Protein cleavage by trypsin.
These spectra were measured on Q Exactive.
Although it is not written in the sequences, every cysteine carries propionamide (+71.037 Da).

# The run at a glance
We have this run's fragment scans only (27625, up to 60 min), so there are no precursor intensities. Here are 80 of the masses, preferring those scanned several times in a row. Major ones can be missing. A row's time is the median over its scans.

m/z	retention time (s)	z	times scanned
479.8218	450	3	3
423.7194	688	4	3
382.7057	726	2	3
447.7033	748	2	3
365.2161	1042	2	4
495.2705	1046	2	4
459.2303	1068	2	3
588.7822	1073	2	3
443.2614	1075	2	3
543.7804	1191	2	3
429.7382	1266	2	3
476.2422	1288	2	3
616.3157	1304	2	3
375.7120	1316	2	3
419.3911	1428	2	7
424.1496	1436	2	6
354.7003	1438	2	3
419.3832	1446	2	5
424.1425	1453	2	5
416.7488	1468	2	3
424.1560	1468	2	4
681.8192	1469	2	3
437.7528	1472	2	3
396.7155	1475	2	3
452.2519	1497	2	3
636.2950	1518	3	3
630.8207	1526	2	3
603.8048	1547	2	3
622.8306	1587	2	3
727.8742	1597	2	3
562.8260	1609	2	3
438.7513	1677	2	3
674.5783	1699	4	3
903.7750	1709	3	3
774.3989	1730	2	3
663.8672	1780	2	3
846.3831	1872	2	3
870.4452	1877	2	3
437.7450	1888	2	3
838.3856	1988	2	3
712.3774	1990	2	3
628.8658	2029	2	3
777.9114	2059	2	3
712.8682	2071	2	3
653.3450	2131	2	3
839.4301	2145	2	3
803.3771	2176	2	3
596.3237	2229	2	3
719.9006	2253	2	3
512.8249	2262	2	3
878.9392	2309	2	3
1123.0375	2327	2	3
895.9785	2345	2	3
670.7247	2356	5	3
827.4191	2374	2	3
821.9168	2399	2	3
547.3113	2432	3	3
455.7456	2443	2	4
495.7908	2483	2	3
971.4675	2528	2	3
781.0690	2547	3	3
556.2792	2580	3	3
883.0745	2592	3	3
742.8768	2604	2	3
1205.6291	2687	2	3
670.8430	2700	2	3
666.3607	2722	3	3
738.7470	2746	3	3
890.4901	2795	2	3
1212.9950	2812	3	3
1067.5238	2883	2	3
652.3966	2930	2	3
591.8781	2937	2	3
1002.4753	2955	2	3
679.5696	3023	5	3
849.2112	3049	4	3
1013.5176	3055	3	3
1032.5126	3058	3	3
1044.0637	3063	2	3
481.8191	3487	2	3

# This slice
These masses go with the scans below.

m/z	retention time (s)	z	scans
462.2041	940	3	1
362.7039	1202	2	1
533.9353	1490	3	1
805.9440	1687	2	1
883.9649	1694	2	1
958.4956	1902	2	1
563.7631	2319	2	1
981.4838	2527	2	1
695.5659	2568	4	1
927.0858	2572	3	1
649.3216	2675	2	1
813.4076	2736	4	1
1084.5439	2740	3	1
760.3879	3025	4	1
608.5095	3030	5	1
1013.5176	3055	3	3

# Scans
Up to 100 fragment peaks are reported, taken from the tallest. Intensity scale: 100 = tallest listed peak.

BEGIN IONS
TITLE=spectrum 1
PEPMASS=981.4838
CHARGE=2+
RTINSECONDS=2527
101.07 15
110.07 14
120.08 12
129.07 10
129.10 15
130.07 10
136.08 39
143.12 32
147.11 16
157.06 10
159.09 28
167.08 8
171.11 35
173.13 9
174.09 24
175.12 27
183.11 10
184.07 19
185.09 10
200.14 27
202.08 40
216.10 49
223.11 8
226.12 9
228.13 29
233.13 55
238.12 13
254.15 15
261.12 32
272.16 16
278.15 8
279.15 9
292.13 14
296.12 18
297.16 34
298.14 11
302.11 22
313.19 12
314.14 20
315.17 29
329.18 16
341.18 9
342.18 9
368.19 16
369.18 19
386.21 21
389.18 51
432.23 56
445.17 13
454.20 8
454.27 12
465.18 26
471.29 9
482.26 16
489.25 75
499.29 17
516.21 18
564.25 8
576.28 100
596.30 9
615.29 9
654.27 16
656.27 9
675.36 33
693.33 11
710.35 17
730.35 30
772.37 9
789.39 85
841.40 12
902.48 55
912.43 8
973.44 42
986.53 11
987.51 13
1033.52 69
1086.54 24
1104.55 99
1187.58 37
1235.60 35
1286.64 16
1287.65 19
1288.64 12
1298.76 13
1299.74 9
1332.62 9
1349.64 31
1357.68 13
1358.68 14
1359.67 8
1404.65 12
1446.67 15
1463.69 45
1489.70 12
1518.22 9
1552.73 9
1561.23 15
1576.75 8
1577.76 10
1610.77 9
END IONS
Ion assignments:
147.11,y1 +K
278.15,y2 +M
432.23,y4 +PG
489.25,y5 +G
576.28,y6 +S
675.36,y7 +V
789.39,y8 +N
902.48,y9 +I
1033.52,y10 +M
1104.55,y11 +A
1235.60,y12 +M
1349.64,y13 +N
1463.69,y14 +N
171.11,b2 +GI
272.16,b3 +T
386.21,b4 +N
499.29,b5 +L
129.10,y1-H2O
261.12,y2-NH3
772.37,y8-NH3
1086.54,y11-H2O
1332.62,y13-NH3
254.15,b3-H2O
368.19,b4-H2O
369.18,b4-NH3
482.26,b5-NH3
596.30,b6-NH3
710.35,b7-NH3
1610.77,b16-NH3
143.12,a2
471.29,a5
200.14,int(NL-CO)
216.10,int(TN)
228.13,int(NL)
329.18,int(ITN)
341.18,int(VSGP)
342.18,int(NLN)
Interpretation: GITNLNNMAMINVSGPGMK (99%)

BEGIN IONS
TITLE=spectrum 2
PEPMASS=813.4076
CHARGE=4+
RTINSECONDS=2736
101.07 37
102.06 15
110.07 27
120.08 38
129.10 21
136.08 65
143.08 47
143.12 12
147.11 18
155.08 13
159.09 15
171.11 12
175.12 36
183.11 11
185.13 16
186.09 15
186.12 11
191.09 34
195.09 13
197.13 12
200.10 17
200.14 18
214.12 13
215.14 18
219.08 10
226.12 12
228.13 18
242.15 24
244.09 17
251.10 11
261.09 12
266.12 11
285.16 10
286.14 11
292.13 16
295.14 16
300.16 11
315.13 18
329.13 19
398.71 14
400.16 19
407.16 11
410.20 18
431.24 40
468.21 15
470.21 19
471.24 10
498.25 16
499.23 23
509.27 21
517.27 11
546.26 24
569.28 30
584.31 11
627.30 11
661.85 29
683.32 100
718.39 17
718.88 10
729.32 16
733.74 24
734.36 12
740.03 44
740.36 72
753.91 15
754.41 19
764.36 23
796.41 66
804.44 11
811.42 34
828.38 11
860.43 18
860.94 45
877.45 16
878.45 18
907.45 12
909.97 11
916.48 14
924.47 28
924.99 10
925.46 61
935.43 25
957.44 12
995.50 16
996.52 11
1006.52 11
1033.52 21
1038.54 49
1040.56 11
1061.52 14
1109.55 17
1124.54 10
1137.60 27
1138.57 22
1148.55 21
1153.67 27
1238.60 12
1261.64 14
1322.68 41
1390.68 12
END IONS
Ion assignments:
175.12,y1 +R
431.24,y4 +AGQ
546.26,y5 +D
925.46,y8 +ELH
1038.54,y9 +I
1137.60,y10 +V
1322.68,y12 +GQ
661.85,y12^2
718.39,y13^2 +L
753.91,y14^2 +A
811.42,y15^2 +D
860.94,y16^2 +V
924.99,y17^2 +Q
1006.52,y18^2 +Y
1390.68,y25^2
195.09,b2 +GH
266.12,b3 +A
470.21,b5 +GF
569.28,b6 +V
683.32,b7 +N
796.41,b8 +L
398.71,b8^2
924.47,b9 +Q
995.50,b10 +A
498.25,b10^2
1238.60,b12 +QD
916.48,y17-NH3^2
907.45,b9-NH3
143.12,int(LG-CO)
171.11,int(LG)
185.13,int(AL)
186.09,int(GQ)
186.12,int(VN-CO)
200.10,int(QA)
200.14,int(NL-CO)
214.12,int(VN)
228.13,int(NL)
242.15,int(LQ)
244.09,int(QD)
285.16,int(GQV)
286.14,int(VDA)
292.13,int(YQ)
300.16,int(DAL)
315.13,int(AQD)
407.16,int(QDY)
101.07,immonium Q
102.06,immonium E
110.07,immonium H
120.08,immonium F
136.08,immonium Y
754.41,y14^2 M+1
Interpretation: GHAGFVNLQAQDYQVDALGQVIELHDAGQR with an M+1 precursor (98%)

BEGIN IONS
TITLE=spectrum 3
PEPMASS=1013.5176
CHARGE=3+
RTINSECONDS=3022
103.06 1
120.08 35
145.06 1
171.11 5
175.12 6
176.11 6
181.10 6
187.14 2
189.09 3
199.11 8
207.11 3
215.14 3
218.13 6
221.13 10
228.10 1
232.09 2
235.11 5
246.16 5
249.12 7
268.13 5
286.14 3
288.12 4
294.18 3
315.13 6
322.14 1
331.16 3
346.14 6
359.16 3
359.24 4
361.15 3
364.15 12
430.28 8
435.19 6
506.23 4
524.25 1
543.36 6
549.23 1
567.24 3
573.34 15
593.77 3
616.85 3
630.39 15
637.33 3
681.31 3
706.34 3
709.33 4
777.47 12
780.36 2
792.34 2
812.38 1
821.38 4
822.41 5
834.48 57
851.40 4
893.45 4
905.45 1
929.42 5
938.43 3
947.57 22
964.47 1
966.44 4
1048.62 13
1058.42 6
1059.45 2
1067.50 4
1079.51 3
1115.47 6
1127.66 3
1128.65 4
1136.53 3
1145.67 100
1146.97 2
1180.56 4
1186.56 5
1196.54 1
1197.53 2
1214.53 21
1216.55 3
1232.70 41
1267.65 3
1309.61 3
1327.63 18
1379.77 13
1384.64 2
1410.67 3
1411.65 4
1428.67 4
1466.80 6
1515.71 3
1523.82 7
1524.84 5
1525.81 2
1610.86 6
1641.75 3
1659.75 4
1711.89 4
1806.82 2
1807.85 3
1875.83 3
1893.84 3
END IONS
Ion assignments:
175.12,y1 +R
246.16,y2 +A
359.24,y3 +L
430.28,y4 +A
543.36,y5 +I
630.39,y6 +S
777.47,y7 +F
834.48,y8 +G
947.57,y9 +L
1048.62,y10 +T
1145.67,y11 +P
573.34,y11^2
1232.70,y12 +S
616.85,y12^2
1379.77,y13 +F
1466.80,y14 +S
1523.82,y15 +G
1610.86,y16 +S
1711.89,y17 +T
249.12,b2 +FT
364.15,b3 +D
435.19,b4 +A
506.23,b5 +A
792.34,b8 +GQT
929.42,b9 +H
1115.47,b11 +EG
1214.53,b12 +V
1327.63,b13 +I
1428.67,b14 +T
1515.71,b15 +S
1659.75,b17 +GS
1806.82,b18 +F
1127.66,y11-H2O
1128.65,y11-NH3
346.14,b3-H2O
549.23,b11-H2O^2
1196.54,b12-H2O
1197.53,b12-NH3
1309.61,b13-H2O
1410.67,b14-H2O
1411.65,b14-NH3
1641.75,b17-H2O
821.38,b17-H2O^2
938.43,b19-H2O^2
221.13,a2
1186.56,a12
145.06,int(SG)
171.11,int(LG)
181.10,int(PT-H2O)
187.14,int(IT-CO)
189.09,int(TS)
199.11,int(PT)
207.11,int(SF-CO)
215.14,int(IT)
232.09,int(SGS)
235.11,int(SF)
268.13,int(EGV-H2O)
286.14,int(EGV)
288.12,int(TDA)
315.13,int(DAAG)
322.14,int(SFS)
359.16,int(TDAA)
120.08,immonium F
Interpretation: FTDAAGQTHEGVITSGSFSPTLGFSIALAR (99%)

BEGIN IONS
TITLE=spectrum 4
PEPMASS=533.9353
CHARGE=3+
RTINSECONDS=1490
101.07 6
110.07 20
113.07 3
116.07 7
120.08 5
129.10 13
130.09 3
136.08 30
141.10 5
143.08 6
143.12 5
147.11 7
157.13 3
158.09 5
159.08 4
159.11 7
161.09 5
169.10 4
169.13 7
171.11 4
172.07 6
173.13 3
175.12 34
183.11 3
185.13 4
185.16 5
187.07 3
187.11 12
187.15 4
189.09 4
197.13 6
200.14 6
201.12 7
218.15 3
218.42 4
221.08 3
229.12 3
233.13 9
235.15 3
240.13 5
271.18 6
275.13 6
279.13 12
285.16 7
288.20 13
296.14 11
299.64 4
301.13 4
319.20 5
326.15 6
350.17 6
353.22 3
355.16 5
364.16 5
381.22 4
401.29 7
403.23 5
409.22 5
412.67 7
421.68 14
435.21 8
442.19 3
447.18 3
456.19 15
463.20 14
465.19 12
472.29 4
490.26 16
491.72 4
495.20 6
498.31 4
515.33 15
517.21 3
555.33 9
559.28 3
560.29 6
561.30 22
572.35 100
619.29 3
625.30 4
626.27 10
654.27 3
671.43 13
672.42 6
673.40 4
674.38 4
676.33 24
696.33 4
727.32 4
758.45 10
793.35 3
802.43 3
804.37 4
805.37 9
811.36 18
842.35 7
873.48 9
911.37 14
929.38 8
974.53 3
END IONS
Ion assignments:
175.12,y1 +R
288.20,y2 +L
401.29,y3 +I
515.33,y4 +N
572.35,y5 +G
671.43,y6 +V
758.45,y7 +S
873.48,y8 +D
974.53,y9 +T
189.09,b2 +ST
326.15,b3 +H
463.20,b4 +H
626.27,b5 +Y
727.32,b6 +T
364.16,b6^2
842.35,b7 +D
421.68,b7^2
929.38,b8 +S
465.19,b8^2
158.09,y1-NH3
271.18,y2-NH3
498.31,y4-NH3
555.33,y5-NH3
560.29,y10-H2O^2
355.16,b6-H2O^2
412.67,b7-H2O^2
911.37,b8-H2O
456.19,b8-H2O^2
161.09,a2
435.21,a4
159.11,int(SV-CO)
169.10,int(SV-H2O)
172.07,int(GN)
187.11,int(SV)
275.13,int(HH)
285.16,int(GNI)
301.13,int(HY)
110.07,immonium H
136.08,immonium Y
Interpretation: STHHYTDSVGNILR (99%)

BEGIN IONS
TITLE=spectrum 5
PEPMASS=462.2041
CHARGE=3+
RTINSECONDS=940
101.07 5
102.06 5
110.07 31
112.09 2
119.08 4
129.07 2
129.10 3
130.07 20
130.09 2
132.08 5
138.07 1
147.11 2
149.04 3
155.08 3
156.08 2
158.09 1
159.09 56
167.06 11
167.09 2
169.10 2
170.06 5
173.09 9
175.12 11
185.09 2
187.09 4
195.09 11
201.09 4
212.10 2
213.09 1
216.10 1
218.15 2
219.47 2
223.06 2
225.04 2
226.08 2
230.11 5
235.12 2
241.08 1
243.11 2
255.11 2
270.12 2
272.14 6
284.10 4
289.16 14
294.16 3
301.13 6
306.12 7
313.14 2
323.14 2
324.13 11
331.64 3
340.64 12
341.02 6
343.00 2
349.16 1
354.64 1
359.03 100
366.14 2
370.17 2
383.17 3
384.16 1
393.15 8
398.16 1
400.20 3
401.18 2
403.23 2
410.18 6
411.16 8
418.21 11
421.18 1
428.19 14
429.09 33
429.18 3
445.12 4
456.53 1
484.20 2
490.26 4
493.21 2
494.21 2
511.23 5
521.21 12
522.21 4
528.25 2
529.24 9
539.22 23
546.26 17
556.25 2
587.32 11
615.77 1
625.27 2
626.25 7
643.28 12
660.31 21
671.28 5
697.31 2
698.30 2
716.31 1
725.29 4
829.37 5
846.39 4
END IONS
Ion assignments:
175.12,y1 +R
289.16,y2 +N
418.21,y3 +E
546.26,y4 +Q
660.31,y5 +N
846.39,y6 +W
195.09,b2 +HG
324.13,b3 +E
411.16,b4 +S
539.22,b5 +Q
725.29,b6 +W
484.20,b8^2 +NQ
158.09,y1-NH3
272.14,y2-NH3
400.20,y3-H2O
401.18,y3-NH3
528.25,y4-H2O
529.24,y4-NH3
643.28,y5-NH3
829.37,y6-NH3
615.77,y10-NH3^2
306.12,b3-H2O
393.15,b4-H2O
521.21,b5-H2O
354.64,b6-NH3^2
167.09,a2
383.17,a4
511.23,a5
697.31,a6
456.53,precursor-NH3^3
216.10,int(SQ)
243.11,int(NQ)
301.13,int(WN)
101.07,immonium Q
102.06,immonium E
110.07,immonium H
112.09,immonium R-NH3
159.09,immonium W
Interpretation: HGESQWNQENR (99%)

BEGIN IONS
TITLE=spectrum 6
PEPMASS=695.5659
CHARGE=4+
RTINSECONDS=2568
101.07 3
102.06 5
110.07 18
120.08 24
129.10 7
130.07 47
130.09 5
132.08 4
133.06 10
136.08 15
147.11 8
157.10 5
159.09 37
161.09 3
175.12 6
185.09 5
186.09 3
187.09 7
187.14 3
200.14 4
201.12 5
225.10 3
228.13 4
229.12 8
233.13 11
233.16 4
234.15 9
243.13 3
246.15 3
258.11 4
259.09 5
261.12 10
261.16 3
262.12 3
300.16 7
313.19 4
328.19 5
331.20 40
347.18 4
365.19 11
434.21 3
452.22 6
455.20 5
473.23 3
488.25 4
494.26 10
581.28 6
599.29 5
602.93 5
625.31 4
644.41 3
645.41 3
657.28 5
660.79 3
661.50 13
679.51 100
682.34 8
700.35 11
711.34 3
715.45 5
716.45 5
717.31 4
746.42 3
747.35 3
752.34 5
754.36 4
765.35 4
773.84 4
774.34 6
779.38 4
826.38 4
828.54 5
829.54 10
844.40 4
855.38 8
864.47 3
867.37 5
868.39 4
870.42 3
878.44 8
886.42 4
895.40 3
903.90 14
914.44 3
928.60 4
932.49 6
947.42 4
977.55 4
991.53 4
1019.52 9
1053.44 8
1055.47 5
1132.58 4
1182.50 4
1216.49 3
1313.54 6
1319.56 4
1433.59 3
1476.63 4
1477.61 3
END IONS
Ion assignments:
147.11,y1 +K
234.15,y2 +S
331.20,y3 +P
494.26,y4 +Y
752.34,y6 +EE
867.37,y7 +D
1053.44,y8 +W
1182.50,y9 +E
1319.56,y10 +H
1433.59,y11 +N
717.31,y11^2
773.84,y12^2 +L
855.38,y13^2 +Y
903.90,y14^2 +P
602.93,y14^3
947.42,y15^2 +S
228.13,b2 +NL
365.19,b3 +H
452.22,b4 +S
599.29,b5 +F
300.16,b5^2
700.35,b6 +T
886.42,b7 +W
129.10,y1-H2O
130.09,y1-NH3
313.19,y3-H2O
157.10,y3-H2O^2
895.40,y14-NH3^2
347.18,b3-H2O
434.21,b4-H2O
581.28,b5-H2O
682.34,b6-H2O
200.14,a2
185.09,int(SP)
225.10,int(HS)
233.13,int(PY-CO)
261.12,int(PY)
488.25,int(PYLN)
625.31,int(PYLNH)
754.36,int(PYLNHE)
102.06,immonium E
110.07,immonium H
120.08,immonium F
136.08,immonium Y
159.09,immonium W
774.34,y12^2 M+1
Interpretation: NLHSFTWSPYLNHEWDEEYPSK (99%)

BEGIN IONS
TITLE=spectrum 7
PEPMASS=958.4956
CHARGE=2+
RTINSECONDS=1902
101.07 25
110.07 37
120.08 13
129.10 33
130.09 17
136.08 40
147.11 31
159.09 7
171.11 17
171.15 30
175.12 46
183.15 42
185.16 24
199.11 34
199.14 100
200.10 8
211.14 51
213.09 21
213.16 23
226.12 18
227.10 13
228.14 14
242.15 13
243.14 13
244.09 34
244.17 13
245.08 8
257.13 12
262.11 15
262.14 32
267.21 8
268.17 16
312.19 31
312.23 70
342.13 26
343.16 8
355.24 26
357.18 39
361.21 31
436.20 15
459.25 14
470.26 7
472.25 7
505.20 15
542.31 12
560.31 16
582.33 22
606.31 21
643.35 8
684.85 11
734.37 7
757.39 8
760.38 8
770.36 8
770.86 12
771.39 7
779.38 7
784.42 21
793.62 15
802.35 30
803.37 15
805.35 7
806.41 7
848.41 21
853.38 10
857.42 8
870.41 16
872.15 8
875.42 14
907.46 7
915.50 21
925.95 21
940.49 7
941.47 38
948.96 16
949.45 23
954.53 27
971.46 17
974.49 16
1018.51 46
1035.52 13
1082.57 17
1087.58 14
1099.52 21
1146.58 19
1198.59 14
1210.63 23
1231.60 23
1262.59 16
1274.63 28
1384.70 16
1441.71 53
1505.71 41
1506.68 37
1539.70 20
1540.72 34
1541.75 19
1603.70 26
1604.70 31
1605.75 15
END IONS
Ion assignments:
175.12,y1 +R
436.20,y3 +NM(+15.99)
606.31,y5 +GL
734.37,y6 +Q
848.41,y7 +N
1018.51,y9 +GL
1146.58,y10 +Q
1274.63,y12 +GA
1505.71,y14 +GC
199.14,b2 +VV
312.23,b3 +I
542.31,y5-CH4SO
784.42,y7-CH4SO
1210.63,y12-CH4SO
1441.71,y14-CH4SO
171.15,a2
257.13,int(GAQ)
101.07,immonium Q
Interpretation: VVIVGCGAQGLNQGLNM(+15.99)R (99%)
Further peaks fit a co-eluting peptide: LPTPDEYQTYM(+15.99)AQVDK (2+, m/z 957.94): y1 147.11, b2 211.14, y2 262.14, b3 312.19, y3 361.21, y5 560.31, y7 870.41, y8 971.46, y9 1099.52, y13 1603.70

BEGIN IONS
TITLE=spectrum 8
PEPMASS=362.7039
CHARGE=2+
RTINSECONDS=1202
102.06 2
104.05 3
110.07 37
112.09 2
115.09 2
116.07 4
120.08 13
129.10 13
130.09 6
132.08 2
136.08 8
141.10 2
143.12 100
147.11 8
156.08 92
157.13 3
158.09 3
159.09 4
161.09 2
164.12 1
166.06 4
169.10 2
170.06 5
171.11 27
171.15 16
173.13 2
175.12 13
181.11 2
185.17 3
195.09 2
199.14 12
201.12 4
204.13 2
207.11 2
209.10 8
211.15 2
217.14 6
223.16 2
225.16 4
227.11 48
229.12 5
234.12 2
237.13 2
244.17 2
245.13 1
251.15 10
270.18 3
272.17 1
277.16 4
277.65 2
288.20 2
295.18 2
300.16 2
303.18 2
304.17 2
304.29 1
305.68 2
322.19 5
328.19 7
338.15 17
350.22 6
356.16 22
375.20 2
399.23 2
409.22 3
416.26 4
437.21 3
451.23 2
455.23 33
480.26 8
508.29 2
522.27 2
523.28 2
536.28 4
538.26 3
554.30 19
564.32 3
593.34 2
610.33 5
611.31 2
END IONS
Ion assignments:
227.11,y2 +HA
455.23,y4 +EV
554.30,y5 +V
277.65,y5^2
611.31,y6 +G
171.11,b2 +IG
270.18,b3 +V
399.23,b4 +E
209.10,y2-H2O
437.21,y4-H2O
536.28,y5-H2O
143.12,a2
201.12,int(VE-CO)
229.12,int(VE)
237.13,int(VH)
328.19,int(VEV)
102.06,immonium E
110.07,immonium H
Interpretation: IGVEVHA (95%)

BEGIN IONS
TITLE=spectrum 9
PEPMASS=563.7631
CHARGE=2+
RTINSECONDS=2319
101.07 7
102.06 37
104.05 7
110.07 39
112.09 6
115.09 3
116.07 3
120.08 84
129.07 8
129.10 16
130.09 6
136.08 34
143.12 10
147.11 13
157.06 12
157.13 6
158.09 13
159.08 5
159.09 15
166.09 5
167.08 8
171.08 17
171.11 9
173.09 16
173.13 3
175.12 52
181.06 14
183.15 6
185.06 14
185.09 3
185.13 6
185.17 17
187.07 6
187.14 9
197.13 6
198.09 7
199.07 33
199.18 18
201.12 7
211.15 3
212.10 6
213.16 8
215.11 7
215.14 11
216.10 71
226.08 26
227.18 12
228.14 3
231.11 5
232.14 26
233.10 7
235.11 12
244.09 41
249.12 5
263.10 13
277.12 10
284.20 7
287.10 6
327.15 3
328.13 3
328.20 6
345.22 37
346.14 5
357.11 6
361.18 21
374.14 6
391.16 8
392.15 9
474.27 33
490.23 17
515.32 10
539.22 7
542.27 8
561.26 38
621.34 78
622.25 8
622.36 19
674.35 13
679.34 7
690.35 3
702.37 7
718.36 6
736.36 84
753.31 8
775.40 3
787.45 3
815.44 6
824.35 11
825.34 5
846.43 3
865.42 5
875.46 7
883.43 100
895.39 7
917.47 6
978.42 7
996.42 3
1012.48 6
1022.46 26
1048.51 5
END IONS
Ion assignments:
175.12,y1 +R
232.14,y2 +G
345.22,y3 +I
474.27,y4 +E
621.34,y5 +F
736.36,y6 +D
883.43,y7 +F
1012.48,y8 +E
244.09,b2 +NE
391.16,b3 +F
895.39,b7
158.09,y1-NH3
215.11,y2-NH3
328.20,y3-NH3
718.36,y6-H2O
865.42,y7-H2O
226.08,b2-H2O
374.14,b3-NH3
216.10,a2
143.12,int(IG-CO)
171.11,int(IG)
235.11,int(FD-CO)
249.12,int(EF-CO)
263.10,int(FD)
277.12,int(EF)
392.15,int(EFD)
539.22,int(EFDF)
102.06,immonium E
112.09,immonium R-NH3
120.08,immonium F
Interpretation: NEFDFEIGR (99%)

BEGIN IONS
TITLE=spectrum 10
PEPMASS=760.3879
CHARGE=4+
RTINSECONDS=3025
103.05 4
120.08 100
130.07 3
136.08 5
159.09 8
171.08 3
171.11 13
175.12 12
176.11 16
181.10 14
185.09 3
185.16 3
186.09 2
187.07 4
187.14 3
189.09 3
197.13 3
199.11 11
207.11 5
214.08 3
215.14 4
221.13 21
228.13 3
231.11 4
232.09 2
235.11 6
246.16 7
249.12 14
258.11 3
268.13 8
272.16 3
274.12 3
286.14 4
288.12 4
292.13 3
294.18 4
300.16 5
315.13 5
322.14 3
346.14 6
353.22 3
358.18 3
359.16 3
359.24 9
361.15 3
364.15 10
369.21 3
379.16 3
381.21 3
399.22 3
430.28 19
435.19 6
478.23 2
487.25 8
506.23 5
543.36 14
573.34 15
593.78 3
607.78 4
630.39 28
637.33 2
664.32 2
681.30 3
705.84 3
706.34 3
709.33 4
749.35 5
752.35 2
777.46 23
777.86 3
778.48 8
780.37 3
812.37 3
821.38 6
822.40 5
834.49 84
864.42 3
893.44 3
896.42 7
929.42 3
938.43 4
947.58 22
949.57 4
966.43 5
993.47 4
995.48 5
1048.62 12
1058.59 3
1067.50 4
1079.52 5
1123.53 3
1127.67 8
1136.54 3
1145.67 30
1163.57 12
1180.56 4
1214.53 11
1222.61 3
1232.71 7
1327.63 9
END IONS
Same neutral mass as scan 3, in a different charge state and at about the same time. Shared peaks include that scan's y6, y7, y8, y9, y10, y11, y11^2 and y12.
Ion assignments:
175.12,y1 +R
246.16,y2 +A
359.24,y3 +L
430.28,y4 +A
543.36,y5 +I
630.39,y6 +S
777.46,y7 +F
834.49,y8 +G
947.58,y9 +L
1048.62,y10 +T
1145.67,y11 +P
573.34,y11^2
1232.71,y12 +S
249.12,b2 +FT
364.15,b3 +D
435.19,b4 +A
506.23,b5 +A
607.78,b12^2
1327.63,b13 +I
664.32,b13^2
1127.67,y11-H2O
231.11,b2-H2O
346.14,b3-H2O
705.84,b14-H2O^2
706.34,b14-NH3^2
749.35,b15-H2O^2
777.86,b16-H2O^2
821.38,b17-H2O^2
938.43,b19-H2O^2
221.13,a2
478.23,a5
171.08,int(TS-H2O)
171.11,int(LG)
181.10,int(PT-H2O)
185.09,int(SP)
187.14,int(IT-CO)
189.09,int(TS)
197.13,int(IT-H2O)
199.11,int(PT)
207.11,int(SF-CO)
214.08,int(SGS-H2O)
215.14,int(IT)
232.09,int(SGS)
235.11,int(SF)
258.11,int(DAA)
268.13,int(EGV-H2O)
272.16,int(TLG)
274.12,int(GSF-H2O)
286.14,int(EGV)
288.12,int(TDA)
292.13,int(GSF)
315.13,int(DAAG)
322.14,int(SFS)
359.16,int(TDAA)
369.21,int(PTLG)
379.16,int(SGSF)
120.08,immonium F
Interpretation: FTDAAGQTHEGVITSGSFSPTLGFSIALAR (99%)
Further peaks fit a co-eluting peptide: EGIVQVFFDPDQK (2+, m/z 761.38): b2 187.07, b3 300.16, b4 399.22, y4 487.25, y7 896.42, y8 995.48, y10 1222.61

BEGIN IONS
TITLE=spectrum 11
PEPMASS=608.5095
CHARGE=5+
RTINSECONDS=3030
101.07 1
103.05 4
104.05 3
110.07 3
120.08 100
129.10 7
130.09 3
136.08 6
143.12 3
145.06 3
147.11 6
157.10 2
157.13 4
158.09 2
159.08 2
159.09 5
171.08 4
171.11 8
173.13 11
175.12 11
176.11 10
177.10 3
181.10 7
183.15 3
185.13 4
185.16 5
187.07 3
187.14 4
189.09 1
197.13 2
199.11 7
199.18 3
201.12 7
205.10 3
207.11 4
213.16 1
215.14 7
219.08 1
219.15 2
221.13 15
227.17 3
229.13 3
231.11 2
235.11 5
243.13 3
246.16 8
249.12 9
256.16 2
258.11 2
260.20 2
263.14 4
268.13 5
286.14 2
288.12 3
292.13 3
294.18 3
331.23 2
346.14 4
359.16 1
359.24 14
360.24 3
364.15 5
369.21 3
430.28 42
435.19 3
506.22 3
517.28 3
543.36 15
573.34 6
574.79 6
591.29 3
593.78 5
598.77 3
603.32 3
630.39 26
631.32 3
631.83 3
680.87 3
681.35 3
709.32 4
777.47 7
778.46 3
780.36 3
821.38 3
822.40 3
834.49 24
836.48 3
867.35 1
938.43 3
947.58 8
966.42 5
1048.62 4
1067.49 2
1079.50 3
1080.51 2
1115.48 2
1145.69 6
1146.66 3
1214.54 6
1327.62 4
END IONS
The same neutral mass as scan 10, in a different charge state and at about the same time. Shared peaks include scan 10's y5, y6, y7, y8, y9, y10, y11 and y11^2.
Ion assignments:
175.12,y1 +R
246.16,y2 +A
359.24,y3 +L
430.28,y4 +A
543.36,y5 +I
630.39,y6 +S
777.47,y7 +F
834.49,y8 +G
947.58,y9 +L
1048.62,y10 +T
1145.69,y11 +P
573.34,y11^2
249.12,b2 +FT
364.15,b3 +D
435.19,b4 +A
506.22,b5 +A
1115.48,b11
1214.54,b12 +V
1327.62,b13 +I
158.09,y1-NH3
229.13,y2-NH3
231.11,b2-H2O
346.14,b3-H2O
598.77,b12-H2O^2
821.38,b17-H2O^2
938.43,b19-H2O^2
221.13,a2
129.10,int(GV-CO)
143.12,int(LG-CO)
145.06,int(SG)
157.10,int(GV)
157.13,int(IA-CO)
159.08,int(DA-CO)
171.08,int(TS-H2O)
171.11,int(LG)
173.13,int(SI-CO)
177.10,int(GF-CO)
181.10,int(PT-H2O)
185.13,int(IA)
185.16,int(VI-CO)
187.07,int(DA)
187.14,int(IT-CO)
189.09,int(TS)
197.13,int(IT-H2O)
199.11,int(PT)
201.12,int(SI)
205.10,int(GF)
207.11,int(SF-CO)
213.16,int(VI)
215.14,int(IT)
235.11,int(SF)
256.16,int(ALA)
258.11,int(DAA)
268.13,int(EGV-H2O)
286.14,int(EGV)
288.12,int(TDA)
359.16,int(TDAA)
369.21,int(PTLG)
603.32,int(PTLGFS)
101.07,immonium Q
110.07,immonium H
120.08,immonium F
Interpretation: FTDAAGQTHEGVITSGSFSPTLGFSIALAR (99%)

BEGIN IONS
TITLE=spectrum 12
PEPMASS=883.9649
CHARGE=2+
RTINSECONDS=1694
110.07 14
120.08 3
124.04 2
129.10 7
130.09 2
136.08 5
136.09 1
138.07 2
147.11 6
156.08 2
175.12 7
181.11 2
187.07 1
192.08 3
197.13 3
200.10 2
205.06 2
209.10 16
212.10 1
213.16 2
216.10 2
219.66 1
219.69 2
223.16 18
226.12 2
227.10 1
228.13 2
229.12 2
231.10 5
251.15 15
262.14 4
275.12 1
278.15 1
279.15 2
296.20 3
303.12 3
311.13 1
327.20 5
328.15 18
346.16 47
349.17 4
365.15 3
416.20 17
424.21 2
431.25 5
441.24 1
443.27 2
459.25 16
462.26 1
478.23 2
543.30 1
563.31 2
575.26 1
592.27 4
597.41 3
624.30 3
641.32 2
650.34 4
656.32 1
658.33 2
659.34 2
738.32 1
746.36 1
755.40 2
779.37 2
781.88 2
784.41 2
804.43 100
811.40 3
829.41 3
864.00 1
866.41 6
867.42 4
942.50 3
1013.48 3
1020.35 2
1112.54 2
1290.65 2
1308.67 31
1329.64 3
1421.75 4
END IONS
Ion assignments:
147.11,y1 +K
262.14,y2 +D
349.17,y3 +S
462.26,y4 +I
563.31,y5 +T
779.37,y7 +ES
866.41,y8 +S
1013.48,y9 +F
1112.54,y10 +V
1308.67,y12 +PV
1421.75,y13 +I
209.10,b2 +AH
346.16,b3 +H
459.25,b4 +I
129.10,y1-H2O
130.09,y1-NH3
1290.65,y12-H2O
328.15,b3-H2O
441.24,b4-H2O
181.11,a2
431.25,a4
197.13,int(PV)
223.16,int(HI-CO)
251.15,int(HI)
275.12,int(HH)
296.20,int(PVV)
443.27,int(PVVF)
659.34,int(PVVFSE)
110.07,immonium H
120.08,immonium F
Interpretation: AHHIPVVFSESTISDK (90%)

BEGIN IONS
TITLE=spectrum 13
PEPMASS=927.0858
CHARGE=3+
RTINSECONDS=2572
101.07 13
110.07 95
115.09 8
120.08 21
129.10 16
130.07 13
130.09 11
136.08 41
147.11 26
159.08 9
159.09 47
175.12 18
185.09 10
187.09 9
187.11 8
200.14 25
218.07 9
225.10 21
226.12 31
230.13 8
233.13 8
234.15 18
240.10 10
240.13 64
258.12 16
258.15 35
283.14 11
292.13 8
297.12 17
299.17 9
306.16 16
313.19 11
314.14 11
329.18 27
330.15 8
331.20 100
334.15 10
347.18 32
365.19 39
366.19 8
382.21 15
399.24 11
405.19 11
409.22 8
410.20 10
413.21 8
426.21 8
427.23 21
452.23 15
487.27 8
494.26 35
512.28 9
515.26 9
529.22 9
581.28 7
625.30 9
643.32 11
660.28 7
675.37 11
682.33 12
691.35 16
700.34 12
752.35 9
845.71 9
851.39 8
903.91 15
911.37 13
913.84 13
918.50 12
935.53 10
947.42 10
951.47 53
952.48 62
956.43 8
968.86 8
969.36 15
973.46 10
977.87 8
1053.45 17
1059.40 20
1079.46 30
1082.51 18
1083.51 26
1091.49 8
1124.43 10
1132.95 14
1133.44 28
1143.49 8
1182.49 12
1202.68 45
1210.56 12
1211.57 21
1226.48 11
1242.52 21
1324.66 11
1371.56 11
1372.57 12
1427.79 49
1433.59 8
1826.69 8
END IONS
Same neutral mass as scan 6, at another charge and at about the same time. Recurring here: that scan's y3, y4, y6, y8, y9, y11, y14^2 and y15^2.
Ion assignments:
147.11,y1 +K
234.15,y2 +S
331.20,y3 +P
494.26,y4 +Y
752.35,y6 +EE
1053.45,y8 +WD
1182.49,y9 +E
660.28,y10^2 +H
1433.59,y11 +N
903.91,y14^2 +PYL
947.42,y15^2 +S
365.19,b3 +NLH
452.23,b4 +S
700.34,b6 +FT
973.46,b8 +WS
1143.49,b18^2
129.10,y1-H2O
130.09,y1-NH3
313.19,y3-H2O
347.18,b3-H2O
581.28,b5-H2O
682.33,b6-H2O
956.43,b8-NH3
200.14,a2
110.07,immonium H
120.08,immonium F
136.08,immonium Y
159.09,immonium W
Interpretation: NLHSFTWSPYLNHEWDEEYPSK (99%)

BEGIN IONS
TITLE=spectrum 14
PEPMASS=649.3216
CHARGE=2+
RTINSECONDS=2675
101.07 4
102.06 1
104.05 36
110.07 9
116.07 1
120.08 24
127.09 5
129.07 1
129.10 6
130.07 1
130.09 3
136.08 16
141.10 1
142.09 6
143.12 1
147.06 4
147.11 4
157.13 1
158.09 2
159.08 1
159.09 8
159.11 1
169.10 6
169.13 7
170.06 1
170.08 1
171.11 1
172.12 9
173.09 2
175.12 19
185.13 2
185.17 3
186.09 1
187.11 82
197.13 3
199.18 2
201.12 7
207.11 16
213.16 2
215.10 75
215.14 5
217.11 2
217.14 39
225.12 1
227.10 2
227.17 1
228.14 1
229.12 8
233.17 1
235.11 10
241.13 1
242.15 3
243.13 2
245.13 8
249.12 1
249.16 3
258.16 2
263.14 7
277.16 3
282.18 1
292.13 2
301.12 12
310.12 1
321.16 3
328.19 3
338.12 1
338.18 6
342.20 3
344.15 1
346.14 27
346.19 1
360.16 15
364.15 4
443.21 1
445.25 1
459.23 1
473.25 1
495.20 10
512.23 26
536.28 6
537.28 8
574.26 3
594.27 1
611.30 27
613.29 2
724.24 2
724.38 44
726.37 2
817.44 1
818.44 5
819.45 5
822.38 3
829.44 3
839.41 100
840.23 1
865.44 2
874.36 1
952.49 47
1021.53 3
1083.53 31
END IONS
Ion assignments:
175.12,y1 +R
338.18,y2 +Y
512.23,y3 +C
611.30,y4 +V
724.38,y5 +L
839.41,y6 +D
952.49,y7 +I
1083.53,y8 +M
215.10,b2 +DV
346.14,b3 +M
459.23,b4 +I
574.26,b5 +D
158.09,y1-NH3
321.16,y2-NH3
495.20,y3-NH3
594.27,y4-NH3
822.38,y6-NH3
187.11,a2
185.17,int(LV-CO)
201.12,int(ID-CO)
213.16,int(LV)
217.14,int(MI-CO)
229.12,int(ID)
245.13,int(MI)
310.12,int(CY-CO)
328.19,int(DLV)
338.12,int(CY)
342.20,int(IDL)
360.16,int(MID)
473.25,int(MIDL)
104.05,immonium M
136.08,immonium Y
Interpretation: DVMIDLVCYR (99%)

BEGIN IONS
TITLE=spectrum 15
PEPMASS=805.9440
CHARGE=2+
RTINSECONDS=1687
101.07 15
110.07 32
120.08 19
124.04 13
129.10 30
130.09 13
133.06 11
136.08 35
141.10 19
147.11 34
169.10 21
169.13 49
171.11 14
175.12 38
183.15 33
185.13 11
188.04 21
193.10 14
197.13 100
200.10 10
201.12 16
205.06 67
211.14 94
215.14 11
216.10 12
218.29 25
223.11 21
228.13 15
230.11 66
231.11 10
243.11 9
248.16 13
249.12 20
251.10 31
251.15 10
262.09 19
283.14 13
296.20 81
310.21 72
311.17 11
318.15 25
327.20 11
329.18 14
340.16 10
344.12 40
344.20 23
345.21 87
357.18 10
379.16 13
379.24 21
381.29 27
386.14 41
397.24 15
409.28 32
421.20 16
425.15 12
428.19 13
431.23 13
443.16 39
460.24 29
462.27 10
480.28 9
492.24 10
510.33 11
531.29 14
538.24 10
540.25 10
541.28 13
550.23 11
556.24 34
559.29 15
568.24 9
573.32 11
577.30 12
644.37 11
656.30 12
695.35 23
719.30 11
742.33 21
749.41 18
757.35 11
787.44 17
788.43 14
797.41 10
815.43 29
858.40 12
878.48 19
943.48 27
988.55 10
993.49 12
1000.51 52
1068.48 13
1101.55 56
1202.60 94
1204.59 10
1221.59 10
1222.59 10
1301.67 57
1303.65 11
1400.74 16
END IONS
Ion assignments:
147.11,y1 +K
248.16,y2 +T
345.21,y3 +P
460.24,y4 +D
573.32,y5 +I
815.43,y8 +GGQ
943.48,y10 +GA
1000.51,y11 +G
1101.55,y12 +T
1202.60,y13 +T
1301.67,y14 +V
1400.74,y15 +V
749.41,y16^2 +P
211.14,b2 +IP
310.21,b3 +V
409.28,b4 +V
510.33,b5 +T
129.10,y1-H2O
130.09,y1-NH3
327.20,y3-H2O
492.24,y11-NH3^2
183.15,a2
381.29,a4
216.10,int(TGG)
243.11,int(GGQ)
296.20,int(PVV)
357.18,int(QID)
397.24,int(PVVT)
101.07,immonium Q
Interpretation: IPVVTTGGAGGQIDPTK (99%)

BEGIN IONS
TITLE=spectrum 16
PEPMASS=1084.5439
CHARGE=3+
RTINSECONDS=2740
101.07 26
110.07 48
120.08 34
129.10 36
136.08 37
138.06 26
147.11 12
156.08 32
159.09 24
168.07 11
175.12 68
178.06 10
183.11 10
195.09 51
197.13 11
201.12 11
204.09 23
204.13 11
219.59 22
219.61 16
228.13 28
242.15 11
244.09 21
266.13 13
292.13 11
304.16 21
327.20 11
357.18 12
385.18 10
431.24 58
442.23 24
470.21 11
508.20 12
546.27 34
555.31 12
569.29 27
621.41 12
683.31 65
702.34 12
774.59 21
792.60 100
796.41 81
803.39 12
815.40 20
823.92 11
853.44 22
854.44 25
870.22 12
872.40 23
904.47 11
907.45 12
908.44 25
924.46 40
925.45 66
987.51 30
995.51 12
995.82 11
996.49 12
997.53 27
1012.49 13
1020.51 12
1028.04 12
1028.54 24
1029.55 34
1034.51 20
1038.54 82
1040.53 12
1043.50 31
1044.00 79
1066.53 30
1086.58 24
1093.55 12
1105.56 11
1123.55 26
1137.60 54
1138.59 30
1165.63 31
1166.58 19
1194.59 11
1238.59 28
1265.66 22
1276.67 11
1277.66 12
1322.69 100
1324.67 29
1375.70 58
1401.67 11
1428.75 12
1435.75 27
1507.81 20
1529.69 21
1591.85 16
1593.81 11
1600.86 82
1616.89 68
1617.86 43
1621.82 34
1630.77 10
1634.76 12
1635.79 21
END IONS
Ion assignments:
175.12,y1 +R
431.24,y4 +AGQ
546.27,y5 +D
925.45,y8 +ELH
1038.54,y9 +I
1137.60,y10 +V
1265.66,y11 +Q
1322.69,y12 +G
1435.75,y13 +L
1621.82,y15 +DA
195.09,b2 +GH
266.13,b3 +A
470.21,b5 +GF
569.29,b6 +V
683.31,b7 +N
796.41,b8 +L
924.46,b9 +Q
995.51,b10 +A
1123.55,b11 +Q
1238.59,b12 +D
1401.67,b13 +Y
1529.69,b14 +Q
872.40,b16^2 +VD
908.44,y8-NH3
1020.51,y9-H2O
907.45,b9-NH3
1105.56,b11-H2O
228.13,int(NL)
242.15,int(LQ)
244.09,int(QD)
292.13,int(YQ)
327.20,int(VNL)
357.18,int(DALG)
101.07,immonium Q
110.07,immonium H
120.08,immonium F
136.08,immonium Y
Interpretation: GHAGFVNLQAQDYQVDALGQVIELHDAGQR with an M+2 precursor (99%)

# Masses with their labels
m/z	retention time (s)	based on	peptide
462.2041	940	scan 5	HGESQWNQENR
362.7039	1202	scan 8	IGVEVHA
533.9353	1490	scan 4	STHHYTDSVGNILR
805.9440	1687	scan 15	IPVVTTGGAGGQIDPTK
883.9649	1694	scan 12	AHHIPVVFSESTISDK
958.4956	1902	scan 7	VVIVGCGAQGLNQGLNM(+15.99)R
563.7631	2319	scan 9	NEFDFEIGR
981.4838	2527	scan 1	GITNLNNMAMINVSGPGMK
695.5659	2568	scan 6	NLHSFTWSPYLNHEWDEEYPSK
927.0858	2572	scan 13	NLHSFTWSPYLNHEWDEEYPSK
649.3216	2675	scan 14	DVMIDLVCYR
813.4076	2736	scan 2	GHAGFVNLQAQDYQVDALGQVIELHDAGQR with an M+1 precursor
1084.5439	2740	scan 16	GHAGFVNLQAQDYQVDALGQVIELHDAGQR with an M+2 precursor
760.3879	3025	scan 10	FTDAAGQTHEGVITSGSFSPTLGFSIALAR
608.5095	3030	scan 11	FTDAAGQTHEGVITSGSFSPTLGFSIALAR
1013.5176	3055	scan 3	FTDAAGQTHEGVITSGSFSPTLGFSIALAR